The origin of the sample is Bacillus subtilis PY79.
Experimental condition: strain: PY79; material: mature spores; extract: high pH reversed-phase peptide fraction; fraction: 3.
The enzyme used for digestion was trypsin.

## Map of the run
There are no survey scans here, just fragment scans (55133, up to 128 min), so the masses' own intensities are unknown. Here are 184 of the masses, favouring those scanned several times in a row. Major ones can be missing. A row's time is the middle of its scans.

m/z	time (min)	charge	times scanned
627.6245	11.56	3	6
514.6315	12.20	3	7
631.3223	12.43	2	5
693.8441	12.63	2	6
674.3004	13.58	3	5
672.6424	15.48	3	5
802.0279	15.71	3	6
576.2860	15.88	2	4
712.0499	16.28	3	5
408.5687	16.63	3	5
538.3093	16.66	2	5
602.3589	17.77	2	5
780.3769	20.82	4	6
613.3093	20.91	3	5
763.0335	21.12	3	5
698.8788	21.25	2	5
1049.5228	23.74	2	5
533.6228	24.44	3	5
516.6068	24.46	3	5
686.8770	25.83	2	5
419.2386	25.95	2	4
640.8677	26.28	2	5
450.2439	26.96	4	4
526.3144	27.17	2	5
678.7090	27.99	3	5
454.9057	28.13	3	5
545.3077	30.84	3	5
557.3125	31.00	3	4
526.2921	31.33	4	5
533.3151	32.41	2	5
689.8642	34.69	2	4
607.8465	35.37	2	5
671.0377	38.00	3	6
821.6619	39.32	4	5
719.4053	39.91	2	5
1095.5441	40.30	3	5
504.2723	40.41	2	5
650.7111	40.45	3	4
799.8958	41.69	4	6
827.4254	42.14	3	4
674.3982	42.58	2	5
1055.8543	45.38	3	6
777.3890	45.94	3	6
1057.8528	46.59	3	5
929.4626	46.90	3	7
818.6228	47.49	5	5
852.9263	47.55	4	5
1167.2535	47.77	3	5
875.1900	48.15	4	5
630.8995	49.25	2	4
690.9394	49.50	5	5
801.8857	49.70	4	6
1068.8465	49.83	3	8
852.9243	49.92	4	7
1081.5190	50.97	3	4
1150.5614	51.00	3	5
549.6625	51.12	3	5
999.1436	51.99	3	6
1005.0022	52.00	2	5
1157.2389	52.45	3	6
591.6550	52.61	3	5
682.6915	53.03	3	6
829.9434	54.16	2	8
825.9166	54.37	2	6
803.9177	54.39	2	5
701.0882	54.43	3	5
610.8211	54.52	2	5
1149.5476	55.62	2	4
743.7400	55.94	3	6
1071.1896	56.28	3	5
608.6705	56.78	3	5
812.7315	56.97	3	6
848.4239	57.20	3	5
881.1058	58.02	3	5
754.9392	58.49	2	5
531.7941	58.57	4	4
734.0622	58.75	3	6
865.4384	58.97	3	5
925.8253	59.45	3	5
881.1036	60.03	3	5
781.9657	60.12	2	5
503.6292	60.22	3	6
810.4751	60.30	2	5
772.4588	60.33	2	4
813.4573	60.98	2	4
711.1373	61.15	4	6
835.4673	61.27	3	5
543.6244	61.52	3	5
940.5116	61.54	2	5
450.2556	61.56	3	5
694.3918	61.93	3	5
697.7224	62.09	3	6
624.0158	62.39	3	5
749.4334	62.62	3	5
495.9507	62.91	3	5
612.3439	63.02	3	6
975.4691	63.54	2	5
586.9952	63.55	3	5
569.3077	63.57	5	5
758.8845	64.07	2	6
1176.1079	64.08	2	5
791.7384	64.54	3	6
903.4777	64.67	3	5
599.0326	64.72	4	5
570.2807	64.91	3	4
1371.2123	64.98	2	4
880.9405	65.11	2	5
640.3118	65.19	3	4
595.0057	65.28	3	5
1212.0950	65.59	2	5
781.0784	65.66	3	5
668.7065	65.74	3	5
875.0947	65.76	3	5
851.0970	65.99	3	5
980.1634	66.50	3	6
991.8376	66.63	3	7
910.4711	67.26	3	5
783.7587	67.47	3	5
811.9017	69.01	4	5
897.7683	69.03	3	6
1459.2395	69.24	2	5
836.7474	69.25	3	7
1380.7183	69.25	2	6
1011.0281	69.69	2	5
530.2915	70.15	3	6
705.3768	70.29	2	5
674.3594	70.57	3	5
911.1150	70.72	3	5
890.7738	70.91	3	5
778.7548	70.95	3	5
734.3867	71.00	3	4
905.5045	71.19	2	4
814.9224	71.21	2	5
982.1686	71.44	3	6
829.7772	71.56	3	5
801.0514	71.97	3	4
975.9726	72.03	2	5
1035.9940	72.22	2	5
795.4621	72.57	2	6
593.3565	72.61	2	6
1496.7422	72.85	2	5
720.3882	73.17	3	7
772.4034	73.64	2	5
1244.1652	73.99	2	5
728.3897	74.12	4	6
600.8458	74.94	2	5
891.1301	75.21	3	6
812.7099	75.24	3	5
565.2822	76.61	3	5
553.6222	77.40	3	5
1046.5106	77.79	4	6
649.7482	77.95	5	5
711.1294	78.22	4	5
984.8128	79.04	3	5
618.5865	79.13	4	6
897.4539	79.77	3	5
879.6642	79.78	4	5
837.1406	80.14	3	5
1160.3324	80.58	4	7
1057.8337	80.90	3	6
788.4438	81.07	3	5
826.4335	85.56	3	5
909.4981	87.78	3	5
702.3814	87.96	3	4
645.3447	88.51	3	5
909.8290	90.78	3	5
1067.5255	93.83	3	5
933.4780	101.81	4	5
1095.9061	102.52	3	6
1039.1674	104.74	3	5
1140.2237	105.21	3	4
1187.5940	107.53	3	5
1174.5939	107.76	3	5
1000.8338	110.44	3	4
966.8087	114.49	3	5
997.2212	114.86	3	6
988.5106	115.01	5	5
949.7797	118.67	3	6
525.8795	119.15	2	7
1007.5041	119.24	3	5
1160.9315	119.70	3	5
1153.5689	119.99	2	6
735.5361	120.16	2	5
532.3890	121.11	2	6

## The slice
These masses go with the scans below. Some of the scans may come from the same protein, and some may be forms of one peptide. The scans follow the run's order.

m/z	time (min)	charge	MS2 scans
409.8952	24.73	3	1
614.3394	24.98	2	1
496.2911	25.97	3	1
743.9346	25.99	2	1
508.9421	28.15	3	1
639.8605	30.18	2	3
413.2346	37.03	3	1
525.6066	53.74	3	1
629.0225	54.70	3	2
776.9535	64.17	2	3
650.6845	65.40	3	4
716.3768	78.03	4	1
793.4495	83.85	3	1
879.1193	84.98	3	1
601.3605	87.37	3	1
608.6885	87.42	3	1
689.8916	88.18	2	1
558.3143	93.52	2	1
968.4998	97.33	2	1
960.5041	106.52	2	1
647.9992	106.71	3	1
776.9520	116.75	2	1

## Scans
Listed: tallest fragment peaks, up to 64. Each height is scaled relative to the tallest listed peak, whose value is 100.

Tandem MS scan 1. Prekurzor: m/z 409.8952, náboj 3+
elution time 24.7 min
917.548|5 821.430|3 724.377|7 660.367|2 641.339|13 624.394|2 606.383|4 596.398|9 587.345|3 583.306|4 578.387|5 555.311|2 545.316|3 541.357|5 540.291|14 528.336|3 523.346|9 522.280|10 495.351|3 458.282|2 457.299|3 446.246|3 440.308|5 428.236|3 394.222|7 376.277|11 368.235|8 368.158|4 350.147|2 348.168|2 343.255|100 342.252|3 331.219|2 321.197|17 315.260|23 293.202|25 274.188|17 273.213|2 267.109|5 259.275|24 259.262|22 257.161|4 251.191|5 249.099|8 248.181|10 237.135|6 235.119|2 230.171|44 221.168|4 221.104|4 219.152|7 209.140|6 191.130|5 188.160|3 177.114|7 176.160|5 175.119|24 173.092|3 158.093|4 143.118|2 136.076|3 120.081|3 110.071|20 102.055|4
Peptide: (tmt)-LPM(ox)TEHVR (99%)
From: Putative tRNA (cytidine(34)-2'-O)-methyltransferase (cspR, O31590)
Ions assigned: y1 (175.119), y2 (274.188), y4 (540.291), y5 (641.339), b1 (343.255), b2 (440.308), b3 (587.345), y1-17 (158.093), y2-17 (257.161), y3-17 (394.222), y4-18 (522.280), y6-64 (724.377), y7-64 (821.430), b3-64 (523.346), b4-64 (624.394), a1 (315.260), internal HV-28 (209.140), internal HV (237.135), internal EH-18 (249.099), internal EH (267.109), internal TEH-18 (350.147), internal TEH (368.158), imm(E) (102.055), imm(H) (110.071), whole tag (230.171)

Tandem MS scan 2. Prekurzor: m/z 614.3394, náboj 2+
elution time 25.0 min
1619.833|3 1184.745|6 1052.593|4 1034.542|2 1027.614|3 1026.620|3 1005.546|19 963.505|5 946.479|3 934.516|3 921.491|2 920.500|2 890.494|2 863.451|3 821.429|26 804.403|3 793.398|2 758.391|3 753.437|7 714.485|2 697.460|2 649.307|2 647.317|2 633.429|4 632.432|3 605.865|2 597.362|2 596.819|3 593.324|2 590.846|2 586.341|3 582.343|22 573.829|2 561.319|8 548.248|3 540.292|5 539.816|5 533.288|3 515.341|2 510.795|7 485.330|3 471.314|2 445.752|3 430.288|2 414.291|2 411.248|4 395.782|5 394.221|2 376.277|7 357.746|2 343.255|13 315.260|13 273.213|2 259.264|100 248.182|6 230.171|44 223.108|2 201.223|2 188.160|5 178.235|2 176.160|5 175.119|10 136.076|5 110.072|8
Same neutral mass as scan 1, in a different charge state and at about the same time. Shared peaks include scan 1's b1, y1 and y4.
Peptide: (tmt)-LPM(ox)TEHVR (90%)
From: Putative tRNA (cytidine(34)-2'-O)-methyltransferase (cspR, O31590)
Ions assigned: y1 (175.119), y3 (411.248), y4 (540.292), b1 (343.255), y3-17 (394.221), y7-64 (821.429), b5-64 (753.437), b6-64 (890.494), a1 (315.260), precursor-64^2 (582.343), imm(H) (110.072), whole tag (230.171)

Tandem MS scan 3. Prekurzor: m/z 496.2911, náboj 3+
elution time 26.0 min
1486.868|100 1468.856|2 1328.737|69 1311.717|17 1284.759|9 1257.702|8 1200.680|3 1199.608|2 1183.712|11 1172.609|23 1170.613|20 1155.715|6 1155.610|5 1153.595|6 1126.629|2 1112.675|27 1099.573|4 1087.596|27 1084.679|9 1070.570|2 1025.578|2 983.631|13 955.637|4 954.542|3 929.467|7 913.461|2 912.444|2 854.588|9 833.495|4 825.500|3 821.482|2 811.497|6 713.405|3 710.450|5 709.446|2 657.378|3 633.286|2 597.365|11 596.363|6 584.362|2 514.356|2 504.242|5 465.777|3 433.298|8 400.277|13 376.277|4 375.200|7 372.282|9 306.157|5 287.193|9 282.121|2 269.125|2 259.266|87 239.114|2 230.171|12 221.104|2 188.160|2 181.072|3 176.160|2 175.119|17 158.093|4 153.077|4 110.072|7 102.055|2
Peptide: (tmt)-GIPK(tmt)EEAER (99%)
From: Iron-sulfur cluster assembly protein SufD (sufD, O32165)
Ions assigned: y1 (175.119), y3 (375.200), y4 (504.242), y5 (633.286), y7 (1087.596), y8 (1200.680), b1 (287.193), b2 (400.277), b4 (854.588), b5 (983.631), b6 (1112.675), b7 (1183.712), y1-17 (158.093), y7-17 (1070.570), a2 (372.282), a5 (955.637), a6 (1084.679), a7 (1155.715), precursor (1486.868), internal PK(tmt)E (584.362), internal PK(tmt)EE (713.405), imm(E) (102.055), whole tag (230.171)

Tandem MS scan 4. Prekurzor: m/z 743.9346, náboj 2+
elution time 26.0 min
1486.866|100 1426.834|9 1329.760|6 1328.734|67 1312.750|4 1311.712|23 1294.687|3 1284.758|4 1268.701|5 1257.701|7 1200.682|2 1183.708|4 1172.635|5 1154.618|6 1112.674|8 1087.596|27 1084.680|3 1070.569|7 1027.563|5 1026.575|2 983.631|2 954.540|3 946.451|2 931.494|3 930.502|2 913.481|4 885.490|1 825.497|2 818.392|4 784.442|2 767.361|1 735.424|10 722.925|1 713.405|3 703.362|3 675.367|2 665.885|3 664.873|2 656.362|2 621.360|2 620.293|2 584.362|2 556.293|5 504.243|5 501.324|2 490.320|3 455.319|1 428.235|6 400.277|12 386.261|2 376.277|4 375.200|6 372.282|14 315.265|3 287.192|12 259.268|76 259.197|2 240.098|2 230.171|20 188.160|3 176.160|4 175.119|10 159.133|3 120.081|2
Same neutral mass as scan 3, at another charge and at about the same time. The peaks in common include scan 3's b5, b6, b7, y1, y3, y4, y7 and y8.
Peptide: (tmt)-GIPK(tmt)EEAER (99%)
From: Iron-sulfur cluster assembly protein SufD (sufD, O32165)
Ions assigned: y1 (175.119), y3 (375.200), y4 (504.243), y7 (1087.596), y8 (1200.682), b1 (287.192), b2 (400.277), b5 (983.631), b6 (1112.674), b7 (1183.708), b8 (1312.750), y7-17 (1070.569), a1 (259.197), a2 (372.282), a6 (1084.680), a8 (1284.758), precursor-17^2 (735.424), precursor (1486.866), internal PK(tmt)E (584.362), internal PK(tmt)EE (713.405), internal PK(tmt)EEA (784.442), internal PK(tmt)EEAE (913.481), whole tag (230.171)

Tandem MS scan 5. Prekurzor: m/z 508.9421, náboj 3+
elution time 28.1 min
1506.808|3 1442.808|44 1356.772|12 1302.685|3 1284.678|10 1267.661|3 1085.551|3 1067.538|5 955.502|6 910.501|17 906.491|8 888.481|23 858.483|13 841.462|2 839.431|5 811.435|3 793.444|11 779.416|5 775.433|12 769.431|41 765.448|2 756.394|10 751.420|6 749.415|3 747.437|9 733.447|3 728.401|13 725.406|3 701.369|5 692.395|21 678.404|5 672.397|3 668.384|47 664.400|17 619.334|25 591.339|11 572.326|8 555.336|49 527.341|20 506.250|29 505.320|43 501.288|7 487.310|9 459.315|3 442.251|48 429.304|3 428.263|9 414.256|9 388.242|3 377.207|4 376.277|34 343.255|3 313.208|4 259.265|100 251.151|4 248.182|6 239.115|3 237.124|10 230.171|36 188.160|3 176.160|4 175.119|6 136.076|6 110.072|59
Peptide: (tmt)-M(ox)EIHTYEK(tmt) (99%)
From: Carboxypeptidase 1 (ypwA, P50848)
Ions assigned: y1 (376.277), y2 (505.320), y3 (668.384), y4 (769.431), y5 (906.491), b1 (377.207), b2 (506.250), b3 (619.334), b4 (756.394), y2-18 (487.310), y4-18 (751.420), y5-18 (888.481), y6-18^2 (501.288), b2-64 (442.251), b3-64 (555.336), b4-64 (692.395), b5-64 (793.444), b5-18 (839.431), b7-64 (1085.551), a3 (591.339), a4 (728.401), imm(H) (110.072), imm(Y) (136.076), whole tag (230.171)

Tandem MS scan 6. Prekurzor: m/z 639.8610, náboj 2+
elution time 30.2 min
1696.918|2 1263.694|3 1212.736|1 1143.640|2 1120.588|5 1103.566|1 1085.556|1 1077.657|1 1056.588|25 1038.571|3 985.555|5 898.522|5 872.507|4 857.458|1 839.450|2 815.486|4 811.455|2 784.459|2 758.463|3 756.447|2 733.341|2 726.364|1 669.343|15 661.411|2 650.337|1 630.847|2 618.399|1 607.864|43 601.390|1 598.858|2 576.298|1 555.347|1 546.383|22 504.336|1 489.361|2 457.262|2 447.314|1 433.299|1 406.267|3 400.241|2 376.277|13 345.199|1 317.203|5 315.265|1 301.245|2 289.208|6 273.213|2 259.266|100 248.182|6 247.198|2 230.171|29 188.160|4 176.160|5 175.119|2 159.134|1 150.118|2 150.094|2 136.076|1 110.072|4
Peptide: (tmt)-SM(ox)GPDGLK(tmt) (99%)
From: Probable glycine dehydrogenase (decarboxylating) subunit 2 (gcvPB, P54377)
Ions assigned: y1 (376.277), y2 (489.361), y3 (546.383), y4 (661.411), y5 (758.463), y6 (815.486), b1 (317.203), b5 (733.341), y7-64 (898.522), b2-64 (400.241), b3-64 (457.262), b5-64 (669.343), b6-64 (726.364), b7-64 (839.450), a1 (289.208), precursor-64^2 (607.864), whole tag (230.171)

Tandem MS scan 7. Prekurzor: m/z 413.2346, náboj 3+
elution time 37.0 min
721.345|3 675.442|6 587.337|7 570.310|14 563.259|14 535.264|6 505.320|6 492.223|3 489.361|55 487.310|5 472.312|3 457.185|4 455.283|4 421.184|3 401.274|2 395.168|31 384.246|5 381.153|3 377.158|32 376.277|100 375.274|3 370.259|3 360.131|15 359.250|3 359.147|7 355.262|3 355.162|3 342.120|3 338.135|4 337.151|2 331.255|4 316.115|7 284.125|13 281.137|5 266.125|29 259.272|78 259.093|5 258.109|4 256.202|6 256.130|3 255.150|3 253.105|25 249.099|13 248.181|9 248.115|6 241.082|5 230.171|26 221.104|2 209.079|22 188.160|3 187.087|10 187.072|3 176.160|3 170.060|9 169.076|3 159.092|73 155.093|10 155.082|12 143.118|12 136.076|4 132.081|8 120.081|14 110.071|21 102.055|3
Peptide: HQEPAWLK(tmt) (99%)
From: Iron-sulfur cluster assembly protein SufD (sufD, O32165)
Ions assigned: y1 (376.277), y2 (489.361), y3 (675.442), b2 (266.125), b3 (395.168), b4 (492.223), b5 (563.259), y1-17 (359.250), b2-18 (248.115), b2-17 (249.099), b3-18 (377.158), a5 (535.264), internal QE (258.109), internal QEP-18 (337.151), internal QEP (355.162), imm(E) (102.055), imm(H) (110.071), imm(W) (159.092), whole tag (230.171)

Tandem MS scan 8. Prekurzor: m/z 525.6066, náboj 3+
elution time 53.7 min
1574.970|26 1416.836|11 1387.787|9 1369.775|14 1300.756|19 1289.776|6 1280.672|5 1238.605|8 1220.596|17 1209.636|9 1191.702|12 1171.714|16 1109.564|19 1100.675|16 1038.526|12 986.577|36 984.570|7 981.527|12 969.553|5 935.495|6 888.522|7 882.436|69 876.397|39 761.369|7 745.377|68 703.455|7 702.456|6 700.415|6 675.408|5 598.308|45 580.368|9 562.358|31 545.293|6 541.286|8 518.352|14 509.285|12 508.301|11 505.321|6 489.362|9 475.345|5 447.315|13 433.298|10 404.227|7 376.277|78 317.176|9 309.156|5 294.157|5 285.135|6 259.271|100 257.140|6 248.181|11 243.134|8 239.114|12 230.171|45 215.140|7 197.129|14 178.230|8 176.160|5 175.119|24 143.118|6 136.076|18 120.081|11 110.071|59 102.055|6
Peptide: (tmt)-WESEDHWK(tmt) (99%)
From: Heme-degrading monooxygenase HmoA (hmoA, O31534)
Ions assigned: y1 (376.277), y2 (562.358), b2 (545.293), b4 (761.369), b5 (876.397), imm(E) (102.055), imm(H) (110.071), whole tag (230.171)

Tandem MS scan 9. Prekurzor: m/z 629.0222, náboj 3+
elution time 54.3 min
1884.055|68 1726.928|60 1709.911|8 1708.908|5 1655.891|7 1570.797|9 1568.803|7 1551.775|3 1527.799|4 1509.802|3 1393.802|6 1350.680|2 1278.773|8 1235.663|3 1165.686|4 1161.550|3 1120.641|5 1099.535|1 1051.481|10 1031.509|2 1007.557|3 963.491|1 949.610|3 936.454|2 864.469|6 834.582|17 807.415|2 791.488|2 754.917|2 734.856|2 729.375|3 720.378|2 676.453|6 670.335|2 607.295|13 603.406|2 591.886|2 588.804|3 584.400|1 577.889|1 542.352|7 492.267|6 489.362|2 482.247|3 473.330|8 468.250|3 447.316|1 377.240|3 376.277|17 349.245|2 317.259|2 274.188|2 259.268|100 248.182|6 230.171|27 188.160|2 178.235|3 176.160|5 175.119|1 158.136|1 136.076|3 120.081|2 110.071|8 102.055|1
Peptide: (tmt)-FDDLSEDTK(tmt)K(tmt) (99%)
From: Carboxypeptidase 1 (ypwA, P50848)
Ions assigned: y1 (376.277), y3 (834.582), y4 (949.610), y6 (1165.686), y7 (1278.773), y8 (1393.802), y9^2 (754.917), b1 (377.240), b2 (492.267), b3 (607.295), b4 (720.378), b5 (807.415), b6 (936.454), b7 (1051.481), a1 (349.245), imm(E) (102.055), imm(F) (120.081), whole tag (230.171)

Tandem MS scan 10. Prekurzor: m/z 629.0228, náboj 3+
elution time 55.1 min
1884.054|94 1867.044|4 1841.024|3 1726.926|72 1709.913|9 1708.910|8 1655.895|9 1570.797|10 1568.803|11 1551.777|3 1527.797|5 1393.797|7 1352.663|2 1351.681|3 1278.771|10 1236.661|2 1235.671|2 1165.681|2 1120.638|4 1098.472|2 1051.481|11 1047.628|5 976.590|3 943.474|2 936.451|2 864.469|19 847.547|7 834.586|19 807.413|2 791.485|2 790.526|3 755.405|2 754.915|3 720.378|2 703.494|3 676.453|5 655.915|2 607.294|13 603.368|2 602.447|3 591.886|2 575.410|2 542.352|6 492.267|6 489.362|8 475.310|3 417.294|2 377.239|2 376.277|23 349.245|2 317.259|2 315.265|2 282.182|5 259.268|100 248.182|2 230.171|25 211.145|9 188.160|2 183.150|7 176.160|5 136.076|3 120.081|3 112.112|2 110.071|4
The same precursor as scan 9. Recurring here: scan 9's b6, b7, y1, y3, y6, y7, y8 and y9^2.
Peptide: (tmt)-FDDLSEDTK(tmt)K(tmt) (99%)
From: Carboxypeptidase 1 (ypwA, P50848)
Ions assigned: y1 (376.277), y3 (834.586), y4^2 (475.310), y6 (1165.681), y7 (1278.771), y8 (1393.797), y9^2 (754.915), b1 (377.239), b2 (492.267), b3 (607.294), b4 (720.378), b5 (807.413), b6 (936.451), b7 (1051.481), a1 (349.245), imm(F) (120.081), whole tag (230.171)

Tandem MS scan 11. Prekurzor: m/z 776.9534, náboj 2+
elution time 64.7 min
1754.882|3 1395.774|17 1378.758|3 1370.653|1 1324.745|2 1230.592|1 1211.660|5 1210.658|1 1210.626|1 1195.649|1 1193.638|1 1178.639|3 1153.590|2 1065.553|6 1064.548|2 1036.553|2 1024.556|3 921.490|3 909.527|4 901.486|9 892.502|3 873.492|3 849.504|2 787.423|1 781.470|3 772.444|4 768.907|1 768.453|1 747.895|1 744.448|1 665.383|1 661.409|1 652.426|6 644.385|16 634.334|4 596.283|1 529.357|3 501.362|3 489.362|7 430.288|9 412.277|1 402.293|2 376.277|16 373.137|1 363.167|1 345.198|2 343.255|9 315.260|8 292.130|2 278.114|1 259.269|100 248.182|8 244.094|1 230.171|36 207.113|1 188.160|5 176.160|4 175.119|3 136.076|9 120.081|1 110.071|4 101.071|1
Peptide: (tmt)-LSVDQEYLK(tmt) (99%)
From: Iron-sulfur cluster assembly protein SufD (sufD, O32165)
Ions assigned: y1 (376.277), y2 (489.362), y3 (652.426), y4 (781.470), y5 (909.527), y6 (1024.556), y8 (1210.658), b1 (343.255), b2 (430.288), b3 (529.357), b4 (644.385), b5 (772.444), b6 (901.486), b7 (1064.548), y5-17 (892.502), y8-17 (1193.638), b2-18 (412.277), a1 (315.260), a2 (402.293), a3 (501.362), a5 (744.448), a6 (873.492), a7 (1036.553), internal DQE (373.137), imm(Q) (101.071), imm(Y) (136.076), whole tag (230.171)

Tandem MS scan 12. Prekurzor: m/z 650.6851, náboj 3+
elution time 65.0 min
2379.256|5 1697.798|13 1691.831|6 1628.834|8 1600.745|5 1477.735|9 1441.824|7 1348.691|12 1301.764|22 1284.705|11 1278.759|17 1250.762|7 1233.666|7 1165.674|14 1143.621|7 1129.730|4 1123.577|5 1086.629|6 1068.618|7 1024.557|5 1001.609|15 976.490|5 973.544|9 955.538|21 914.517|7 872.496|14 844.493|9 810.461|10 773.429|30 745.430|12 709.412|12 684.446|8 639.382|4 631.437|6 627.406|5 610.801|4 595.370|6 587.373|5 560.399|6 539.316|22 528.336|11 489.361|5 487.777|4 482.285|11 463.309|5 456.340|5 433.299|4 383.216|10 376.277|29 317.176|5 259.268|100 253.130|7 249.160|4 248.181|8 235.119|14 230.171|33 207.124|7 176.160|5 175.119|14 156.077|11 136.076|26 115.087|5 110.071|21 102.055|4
Peptide: none found
Some peaks fit a peptide that may have been co-isolated: (tmt)-HTAPHVTLM(ox)DEVDVTNLVAHR, 4+, precursor 650.84. Ions: y1 (175.119), y3 (383.216), y4 (482.285), b3 (539.316), y5 (595.370), y6 (709.412), b5 (773.429), y7 (810.461), b6 (872.496), b7 (973.544), y9 (1024.557), b8 (1086.629), b9 (1233.666), b10 (1348.691), b11 (1477.735), b13 (1691.831)

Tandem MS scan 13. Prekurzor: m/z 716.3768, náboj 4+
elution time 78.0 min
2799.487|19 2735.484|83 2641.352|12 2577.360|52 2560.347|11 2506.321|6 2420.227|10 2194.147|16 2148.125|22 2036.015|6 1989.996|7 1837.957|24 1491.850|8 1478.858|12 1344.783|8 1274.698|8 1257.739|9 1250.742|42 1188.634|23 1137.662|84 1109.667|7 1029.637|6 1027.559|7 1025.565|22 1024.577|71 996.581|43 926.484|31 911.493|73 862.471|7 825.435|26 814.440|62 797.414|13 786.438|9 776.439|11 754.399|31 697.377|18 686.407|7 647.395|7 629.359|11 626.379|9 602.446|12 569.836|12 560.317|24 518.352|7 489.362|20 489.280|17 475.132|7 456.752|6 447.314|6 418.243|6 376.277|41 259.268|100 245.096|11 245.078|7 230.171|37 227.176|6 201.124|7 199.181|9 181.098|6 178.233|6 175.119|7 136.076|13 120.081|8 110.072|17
Peptide: (tmt)-ARGDANPILLIDEDDVTAGHAASVGR (99%)
From: Iron-sulfur cluster assembly protein SufD (sufD, O32165)
Ions assigned: y1 (175.119), y4 (418.243), y5 (489.280), y6 (560.317), y7 (697.377), y8 (754.399), y9 (825.435), y10 (926.484), b4 (629.359), b6 (814.440), b7 (911.493), b8 (1024.577), b9 (1137.662), b10 (1250.742), b12 (1478.858), b15 (1837.957), b6-17 (797.414), b19-18 (2148.125), a8 (996.581), a9 (1109.667), internal IL-28 (199.181), internal VT (201.124), internal IL (227.176), internal DE (245.078), internal DEDD (475.132), imm(H) (110.072), whole tag (230.171)

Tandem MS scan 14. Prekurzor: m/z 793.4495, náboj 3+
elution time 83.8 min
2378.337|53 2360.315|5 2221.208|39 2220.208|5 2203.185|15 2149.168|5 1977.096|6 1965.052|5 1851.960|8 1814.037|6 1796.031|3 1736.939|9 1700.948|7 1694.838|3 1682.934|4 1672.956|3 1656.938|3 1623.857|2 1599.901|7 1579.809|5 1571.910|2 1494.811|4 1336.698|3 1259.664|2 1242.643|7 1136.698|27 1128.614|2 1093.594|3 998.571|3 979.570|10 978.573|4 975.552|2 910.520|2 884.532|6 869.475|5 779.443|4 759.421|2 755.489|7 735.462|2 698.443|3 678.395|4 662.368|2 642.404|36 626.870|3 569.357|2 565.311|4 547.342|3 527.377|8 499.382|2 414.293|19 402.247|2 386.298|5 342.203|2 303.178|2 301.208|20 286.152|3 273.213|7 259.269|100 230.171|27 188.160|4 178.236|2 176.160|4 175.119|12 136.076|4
Peptide: (tmt)-ALIDIENEDK(tmt)TLYVQR (99%)
From: Iron-sulfur cluster assembly protein SufD (sufD, O32165)
Ions assigned: y1 (175.119), y2 (303.178), y3 (402.247), y4 (565.311), y5 (678.395), y6 (779.443), y7 (1136.698), y10 (1494.811), y11 (1623.857), y12 (1736.939), y13 (1851.960), y14 (1965.052), b1 (301.208), b2 (414.293), b3 (527.377), b4 (642.404), b5 (755.489), b6 (884.532), b7 (998.571), b9 (1242.643), b10 (1599.901), b11 (1700.948), b12 (1814.037), b13 (1977.096), y2-17 (286.152), b11-18 (1682.934), b12-18 (1796.031), a1 (273.213), a2 (386.298), a3 (499.382), a10 (1571.910), a11 (1672.956), precursor (2378.337), internal LID (342.203), internal K(tmt)TLY (735.462), imm(Y) (136.076), whole tag (230.171)

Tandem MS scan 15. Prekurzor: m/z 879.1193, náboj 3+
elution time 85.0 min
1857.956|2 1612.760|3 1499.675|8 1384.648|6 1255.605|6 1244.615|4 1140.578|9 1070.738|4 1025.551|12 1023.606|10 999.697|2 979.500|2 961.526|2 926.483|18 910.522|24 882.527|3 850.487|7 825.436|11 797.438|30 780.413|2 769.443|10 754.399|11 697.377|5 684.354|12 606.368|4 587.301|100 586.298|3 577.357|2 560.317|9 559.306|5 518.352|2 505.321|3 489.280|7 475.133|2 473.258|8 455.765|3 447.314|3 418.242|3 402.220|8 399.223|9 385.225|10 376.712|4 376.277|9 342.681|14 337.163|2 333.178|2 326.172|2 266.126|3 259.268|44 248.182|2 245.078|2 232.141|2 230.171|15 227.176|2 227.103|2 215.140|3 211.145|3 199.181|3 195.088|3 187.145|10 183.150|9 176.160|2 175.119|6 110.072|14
Compared with scan 13, this peptide measures about 227.14 Da lighter. Recurring here: that scan's y1, y4, y5, y6, y7, y8, y9 and y10. Shifted by that mass: that scan's b4 to 402.220 (b2 here), b6 to 587.301 (b4 here), b7 to 684.354 (b5 here), b8 to 797.438 (b6 here), b9 to 910.522 (b7 here).
Peptide: (tmt)-GDANPILLIDEDDVTAGHAASVGR (99%)
From: Iron-sulfur cluster assembly protein SufD (sufD, O32165)
Ions assigned: y1 (175.119), y2 (232.141), y4 (418.242), y5 (489.280), y6 (560.317), y7 (697.377), y8 (754.399), y9 (825.436), y10 (926.483), y11 (1025.551), y12 (1140.578), y13 (1255.605), y14 (1384.648), y15 (1499.675), y16 (1612.760), b2 (402.220), b3 (473.258), b4 (587.301), b5 (684.354), b6 (797.438), b7 (910.522), b8 (1023.606), b6-17 (780.413), a4 (559.306), a6 (769.443), a7 (882.527), internal PI-28 (183.150), internal GH (195.088), internal IL-28 (199.181), internal PI (211.145), internal IL (227.176), internal DE (245.078), internal AGH (266.126), internal AGHA (337.163), internal DEDD (475.133), imm(H) (110.072), whole tag (230.171)

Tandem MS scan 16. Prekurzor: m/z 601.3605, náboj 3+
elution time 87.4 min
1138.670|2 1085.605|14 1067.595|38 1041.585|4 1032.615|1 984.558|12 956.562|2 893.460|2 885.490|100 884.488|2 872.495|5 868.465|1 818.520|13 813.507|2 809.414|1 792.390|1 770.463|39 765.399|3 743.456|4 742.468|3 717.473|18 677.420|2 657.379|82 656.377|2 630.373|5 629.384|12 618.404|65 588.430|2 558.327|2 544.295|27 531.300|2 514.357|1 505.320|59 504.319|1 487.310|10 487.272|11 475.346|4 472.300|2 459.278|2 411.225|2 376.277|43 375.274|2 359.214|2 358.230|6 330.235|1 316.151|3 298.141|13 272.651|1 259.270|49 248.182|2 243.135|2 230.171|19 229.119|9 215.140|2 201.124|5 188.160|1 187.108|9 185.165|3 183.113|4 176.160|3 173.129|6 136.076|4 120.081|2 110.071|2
Peptide: (tmt)-QEGLIDVTVLEK(tmt) (99%)
From: Heme-degrading monooxygenase HmoA (hmoA, O31534)
Ions assigned: y1 (376.277), y2 (505.320), y3 (618.404), y4 (717.473), y5 (818.520), y7 (1032.615), b1 (358.230), b2 (487.272), b3 (544.295), b4 (657.379), b5 (770.463), b6 (885.490), b7 (984.558), b8 (1085.605), y2-18 (487.310), b6-17 (868.465), b8-18 (1067.595), a1 (330.235), a2 (459.278), a4 (629.384), a5 (742.468), a7 (956.562), internal VT-28 (173.129), internal VT-18 (183.113), internal VT (201.124), internal LE-28 (215.140), internal ID (229.119), internal LE (243.135), internal DVT-18 (298.141), internal DVT (316.151), whole tag (230.171)

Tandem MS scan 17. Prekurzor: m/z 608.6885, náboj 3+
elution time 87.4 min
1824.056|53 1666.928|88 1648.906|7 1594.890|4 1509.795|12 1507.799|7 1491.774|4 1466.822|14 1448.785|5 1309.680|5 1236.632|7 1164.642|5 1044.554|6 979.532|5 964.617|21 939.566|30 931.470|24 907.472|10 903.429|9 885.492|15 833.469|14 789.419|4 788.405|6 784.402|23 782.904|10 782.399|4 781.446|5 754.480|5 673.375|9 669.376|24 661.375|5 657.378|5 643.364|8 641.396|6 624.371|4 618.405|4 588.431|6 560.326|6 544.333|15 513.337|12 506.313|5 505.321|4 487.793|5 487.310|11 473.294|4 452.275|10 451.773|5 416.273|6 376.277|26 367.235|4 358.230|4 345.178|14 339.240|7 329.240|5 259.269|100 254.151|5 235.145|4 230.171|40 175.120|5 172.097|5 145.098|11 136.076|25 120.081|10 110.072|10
Peptide: (tmt)-QEGLIDVTVLEK(tmt) with a sodium ion in place of a proton (+21.982 Da) (unlocalised) (40%)
From: Heme-degrading monooxygenase HmoA (hmoA, O31534), if the peptide is right
Ions assigned: y1 (376.277), y2 (505.321), y3 (618.405), y11 (1466.822), b1 (358.230), b4 (657.378), b6 (907.472), b11 (1448.785), y2-18 (487.310), precursor (1824.056), whole tag (230.171)

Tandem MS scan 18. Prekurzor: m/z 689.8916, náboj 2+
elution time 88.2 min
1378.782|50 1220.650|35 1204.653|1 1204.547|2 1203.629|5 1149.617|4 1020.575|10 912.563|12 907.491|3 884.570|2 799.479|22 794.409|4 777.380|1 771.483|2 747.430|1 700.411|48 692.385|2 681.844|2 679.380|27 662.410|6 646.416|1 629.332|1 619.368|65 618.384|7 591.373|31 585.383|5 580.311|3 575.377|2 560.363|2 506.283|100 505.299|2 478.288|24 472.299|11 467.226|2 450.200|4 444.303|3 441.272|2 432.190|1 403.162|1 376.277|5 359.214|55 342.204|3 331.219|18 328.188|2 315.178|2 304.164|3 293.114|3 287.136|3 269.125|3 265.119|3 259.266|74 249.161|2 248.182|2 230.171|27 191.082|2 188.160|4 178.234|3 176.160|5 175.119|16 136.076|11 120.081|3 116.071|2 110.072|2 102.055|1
Peptide: (tmt)-ELIDVLYER (99%)
From: Carboxypeptidase 1 (ypwA, P50848)
Ions assigned: y1 (175.119), y2 (304.164), y3 (467.226), y4 (580.311), y5 (679.380), y6 (794.409), y7 (907.491), y8 (1020.575), b1 (359.214), b2 (472.299), b3 (585.383), b4 (700.411), b5 (799.479), b6 (912.563), y2-17 (287.136), y3-17 (450.200), y6-17 (777.380), a1 (331.219), a2 (444.303), a5 (771.483), a6 (884.570), precursor (1378.782), internal IDV (328.188), internal LID (342.204), internal LIDV (441.272), imm(E) (102.055), imm(Y) (136.076), whole tag (230.171)

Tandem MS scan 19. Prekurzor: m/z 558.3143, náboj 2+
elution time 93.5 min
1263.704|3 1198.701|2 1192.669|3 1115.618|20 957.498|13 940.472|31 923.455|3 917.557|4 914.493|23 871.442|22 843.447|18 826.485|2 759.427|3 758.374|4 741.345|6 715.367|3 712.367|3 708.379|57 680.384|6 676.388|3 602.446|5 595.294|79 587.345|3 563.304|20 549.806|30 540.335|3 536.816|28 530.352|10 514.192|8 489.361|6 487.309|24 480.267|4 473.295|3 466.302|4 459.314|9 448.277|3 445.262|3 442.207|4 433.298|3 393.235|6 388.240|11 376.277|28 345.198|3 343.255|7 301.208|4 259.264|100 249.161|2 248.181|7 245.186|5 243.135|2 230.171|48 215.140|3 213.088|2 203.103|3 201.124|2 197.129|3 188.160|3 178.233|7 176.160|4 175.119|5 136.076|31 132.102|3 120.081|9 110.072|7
Peptide: (tmt)-YSN(deam)LYLL (99%)
From: Carboxypeptidase 1 (ypwA, P50848)
Ions assigned: y1 (132.102), y2 (245.186), b1 (393.235), b2 (480.267), b3 (595.294), b4 (708.379), b5 (871.442), a4 (680.384), a5 (843.447), precursor-17^2 (549.806), precursor (1115.618), imm(Y) (136.076), whole tag (230.171)

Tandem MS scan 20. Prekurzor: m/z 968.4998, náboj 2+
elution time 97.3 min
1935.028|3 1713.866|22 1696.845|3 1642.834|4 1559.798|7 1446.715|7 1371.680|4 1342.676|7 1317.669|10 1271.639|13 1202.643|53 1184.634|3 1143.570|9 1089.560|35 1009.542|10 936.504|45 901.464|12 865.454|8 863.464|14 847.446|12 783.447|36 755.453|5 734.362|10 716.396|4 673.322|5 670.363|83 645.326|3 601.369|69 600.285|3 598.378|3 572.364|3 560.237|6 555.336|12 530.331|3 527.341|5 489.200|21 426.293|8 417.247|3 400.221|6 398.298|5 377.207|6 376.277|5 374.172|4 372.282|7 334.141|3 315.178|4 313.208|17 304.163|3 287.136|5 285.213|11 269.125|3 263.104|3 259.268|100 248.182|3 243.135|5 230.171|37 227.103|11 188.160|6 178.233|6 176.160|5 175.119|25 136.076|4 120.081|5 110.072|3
Peptide: (tmt)-M(ox)LEDLPEFDALLER (99%)
From: Carboxypeptidase 1 (ypwA, P50848)
Ions assigned: y1 (175.119), y2 (304.163), y3 (417.247), y4 (530.331), y5 (601.369), y6 (716.396), y7 (863.464), y9 (1089.560), y10 (1202.643), y11 (1317.669), y12 (1446.715), y13 (1559.798), b1 (377.207), b4 (734.362), b5 (847.446), y2-17 (287.136), y3-17 (400.221), y10-18 (1184.634), b2-64 (426.293), b3-64 (555.336), b4-64 (670.363), b5-64 (783.447), b7-64 (1009.542), b9-64 (1271.639), b10-64 (1342.676), precursor-64^2 (936.504), internal FDA (334.141), internal PEF (374.172), internal PEFD (489.200), internal PEFDA (560.237), internal PEFDAL (673.322), imm(F) (120.081), whole tag (230.171)

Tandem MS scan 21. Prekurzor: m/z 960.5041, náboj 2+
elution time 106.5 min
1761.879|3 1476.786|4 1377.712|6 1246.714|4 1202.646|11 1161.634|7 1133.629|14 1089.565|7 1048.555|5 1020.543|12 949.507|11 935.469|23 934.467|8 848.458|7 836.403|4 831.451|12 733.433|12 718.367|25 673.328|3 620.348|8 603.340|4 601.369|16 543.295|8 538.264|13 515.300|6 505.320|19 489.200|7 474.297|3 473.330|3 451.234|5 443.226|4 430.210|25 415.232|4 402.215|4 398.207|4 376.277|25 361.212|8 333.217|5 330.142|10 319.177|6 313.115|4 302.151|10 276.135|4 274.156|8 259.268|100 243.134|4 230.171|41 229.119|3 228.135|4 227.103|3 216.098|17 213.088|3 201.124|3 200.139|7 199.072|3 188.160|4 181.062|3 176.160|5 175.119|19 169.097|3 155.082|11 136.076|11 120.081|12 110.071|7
Compared with scan 20, this peptide measures about 15.99 Da lighter. Shared peaks include that scan's y1, y5, y9 and y10. Shifted by that mass: scan 20's b1 to 361.212, b4 to 718.367, b5 to 831.451.
Peptide: (tmt)-MLEDLPEFDALLER (99%)
From: Carboxypeptidase 1 (ypwA, P50848)
Ions assigned: y1 (175.119), y5 (601.369), y9 (1089.565), y10 (1202.646), b1 (361.212), b2 (474.297), b3 (603.340), b4 (718.367), b5 (831.451), a1 (333.217), imm(F) (120.081), whole tag (230.171)

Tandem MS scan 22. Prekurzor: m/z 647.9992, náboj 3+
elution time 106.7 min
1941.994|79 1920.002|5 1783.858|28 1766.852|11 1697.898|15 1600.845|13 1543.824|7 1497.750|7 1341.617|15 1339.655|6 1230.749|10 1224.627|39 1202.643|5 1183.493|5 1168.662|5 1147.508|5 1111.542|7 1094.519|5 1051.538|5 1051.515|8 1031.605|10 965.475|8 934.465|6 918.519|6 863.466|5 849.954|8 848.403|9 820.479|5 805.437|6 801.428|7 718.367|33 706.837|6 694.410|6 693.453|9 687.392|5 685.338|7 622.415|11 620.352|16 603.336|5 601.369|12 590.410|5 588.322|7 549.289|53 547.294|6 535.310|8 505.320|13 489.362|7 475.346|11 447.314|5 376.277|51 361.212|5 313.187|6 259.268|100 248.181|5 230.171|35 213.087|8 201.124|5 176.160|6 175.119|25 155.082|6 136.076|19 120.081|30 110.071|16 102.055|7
Compared with scan 21, this peptide measures about 21.98 Da heavier. Recurring here: scan 21's b1, b3, b4, y1 and y5. Moved by the same mass: scan 21's y9 to 1111.542, y10 to 1224.627.
Peptide: (tmt)-MLEDLPEFDALLER with a sodium ion in place of a proton (+21.982 Da) (unlocalised) (90%)
From: Carboxypeptidase 1 (ypwA, P50848)
Ions assigned: y1 (175.119), y5 (601.369), y7 (863.466), y9 (1111.542), y10 (1224.627), y11 (1339.655), b1 (361.212), b3 (603.336), b4 (718.367), b9 (1341.617), y9-17 (1094.519), precursor (1941.994), imm(E) (102.055), imm(F) (120.081), whole tag (230.171)

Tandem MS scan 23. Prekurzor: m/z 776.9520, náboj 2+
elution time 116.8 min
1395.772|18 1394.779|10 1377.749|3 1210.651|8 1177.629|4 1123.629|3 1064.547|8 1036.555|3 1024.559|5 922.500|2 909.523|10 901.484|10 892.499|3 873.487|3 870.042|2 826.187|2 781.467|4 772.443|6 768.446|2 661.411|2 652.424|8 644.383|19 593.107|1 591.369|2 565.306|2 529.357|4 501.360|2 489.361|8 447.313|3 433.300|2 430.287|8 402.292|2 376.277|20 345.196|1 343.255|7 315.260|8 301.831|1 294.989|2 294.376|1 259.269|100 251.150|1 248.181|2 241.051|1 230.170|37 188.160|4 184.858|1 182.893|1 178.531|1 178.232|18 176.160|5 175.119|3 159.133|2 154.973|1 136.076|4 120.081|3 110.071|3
Same precursor as scan 11, but 52 min later. Shared peaks include that scan's b7, y1, y2, y3, y4, y5, y6 and y8.
Peptide: (tmt)-LSVDQEYLK(tmt) (99%)
From: Iron-sulfur cluster assembly protein SufD (sufD, O32165)
Ions assigned: y1 (376.277), y2 (489.361), y3 (652.424), y4 (781.467), y5 (909.523), y6 (1024.559), y7 (1123.629), y8 (1210.651), b1 (343.255), b2 (430.287), b3 (529.357), b4 (644.383), b5 (772.443), b6 (901.484), b7 (1064.547), b8 (1177.629), y5-17 (892.499), a1 (315.260), a2 (402.292), a3 (501.360), a6 (873.487), a7 (1036.555), precursor-17^2 (768.446), imm(Y) (136.076), whole tag (230.170)

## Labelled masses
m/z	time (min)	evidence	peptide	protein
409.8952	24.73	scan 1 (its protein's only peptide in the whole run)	(tmt)-LPM(ox)TEHVR	cspR (rests on one peptide)
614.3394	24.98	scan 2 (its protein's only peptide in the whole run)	(tmt)-LPM(ox)TEHVR	cspR (rests on one peptide)
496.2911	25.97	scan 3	(tmt)-GIPK(tmt)EEAER	sufD
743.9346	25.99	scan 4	(tmt)-GIPK(tmt)EEAER	sufD
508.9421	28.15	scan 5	(tmt)-M(ox)EIHTYEK(tmt)	ypwA
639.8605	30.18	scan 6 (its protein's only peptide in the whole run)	(tmt)-SM(ox)GPDGLK(tmt)	gcvPB (rests on one peptide)
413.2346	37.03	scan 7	HQEPAWLK(tmt)	sufD
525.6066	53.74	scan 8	(tmt)-WESEDHWK(tmt)	hmoA
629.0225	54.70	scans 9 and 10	(tmt)-FDDLSEDTK(tmt)K(tmt)	ypwA
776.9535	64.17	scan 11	(tmt)-LSVDQEYLK(tmt)	sufD
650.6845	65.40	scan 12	unknown	-
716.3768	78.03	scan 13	(tmt)-ARGDANPILLIDEDDVTAGHAASVGR	sufD
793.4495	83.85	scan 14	(tmt)-ALIDIENEDK(tmt)TLYVQR	sufD
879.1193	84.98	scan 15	(tmt)-GDANPILLIDEDDVTAGHAASVGR	sufD
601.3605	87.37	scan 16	(tmt)-QEGLIDVTVLEK(tmt)	hmoA
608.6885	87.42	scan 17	(tmt)-QEGLIDVTVLEK(tmt) with a sodium ion in place of a proton (+21.982 Da) (unlocalised) (only a guess)	hmoA, if the peptide is right
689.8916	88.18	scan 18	(tmt)-ELIDVLYER	ypwA
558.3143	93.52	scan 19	(tmt)-YSN(deam)LYLL	ypwA
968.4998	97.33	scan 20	(tmt)-M(ox)LEDLPEFDALLER	ypwA
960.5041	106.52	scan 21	(tmt)-MLEDLPEFDALLER	ypwA
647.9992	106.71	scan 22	(tmt)-MLEDLPEFDALLER plus a sodium ion in place of a proton (+21.982 Da), site not determined	ypwA
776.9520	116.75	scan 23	(tmt)-LSVDQEYLK(tmt)	sufD

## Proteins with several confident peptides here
- Scans 3, 4, 7, 11, 13, 14, 15 and 23: 6 peptides of Iron-sulfur cluster assembly protein SufD (sufD, O32165). These scans cover residues 7-15, 21-28, 81-96, 359-384 and 397-405 of its 437 residues.
- Scans 5, 9, 10, 18, 19, 20, 21 and 22: 5 peptides of Carboxypeptidase 1 (ypwA, P50848). These scans cover residues 1-8, 65-83, 434-447 and 495-501 of its 501 residues.
- Scans 8 and 16: 2 peptides of Heme-degrading monooxygenase HmoA (hmoA, O31534). These scans cover residues 31-42 and 57-64 of its 108 residues. Scan 17 may belong here too.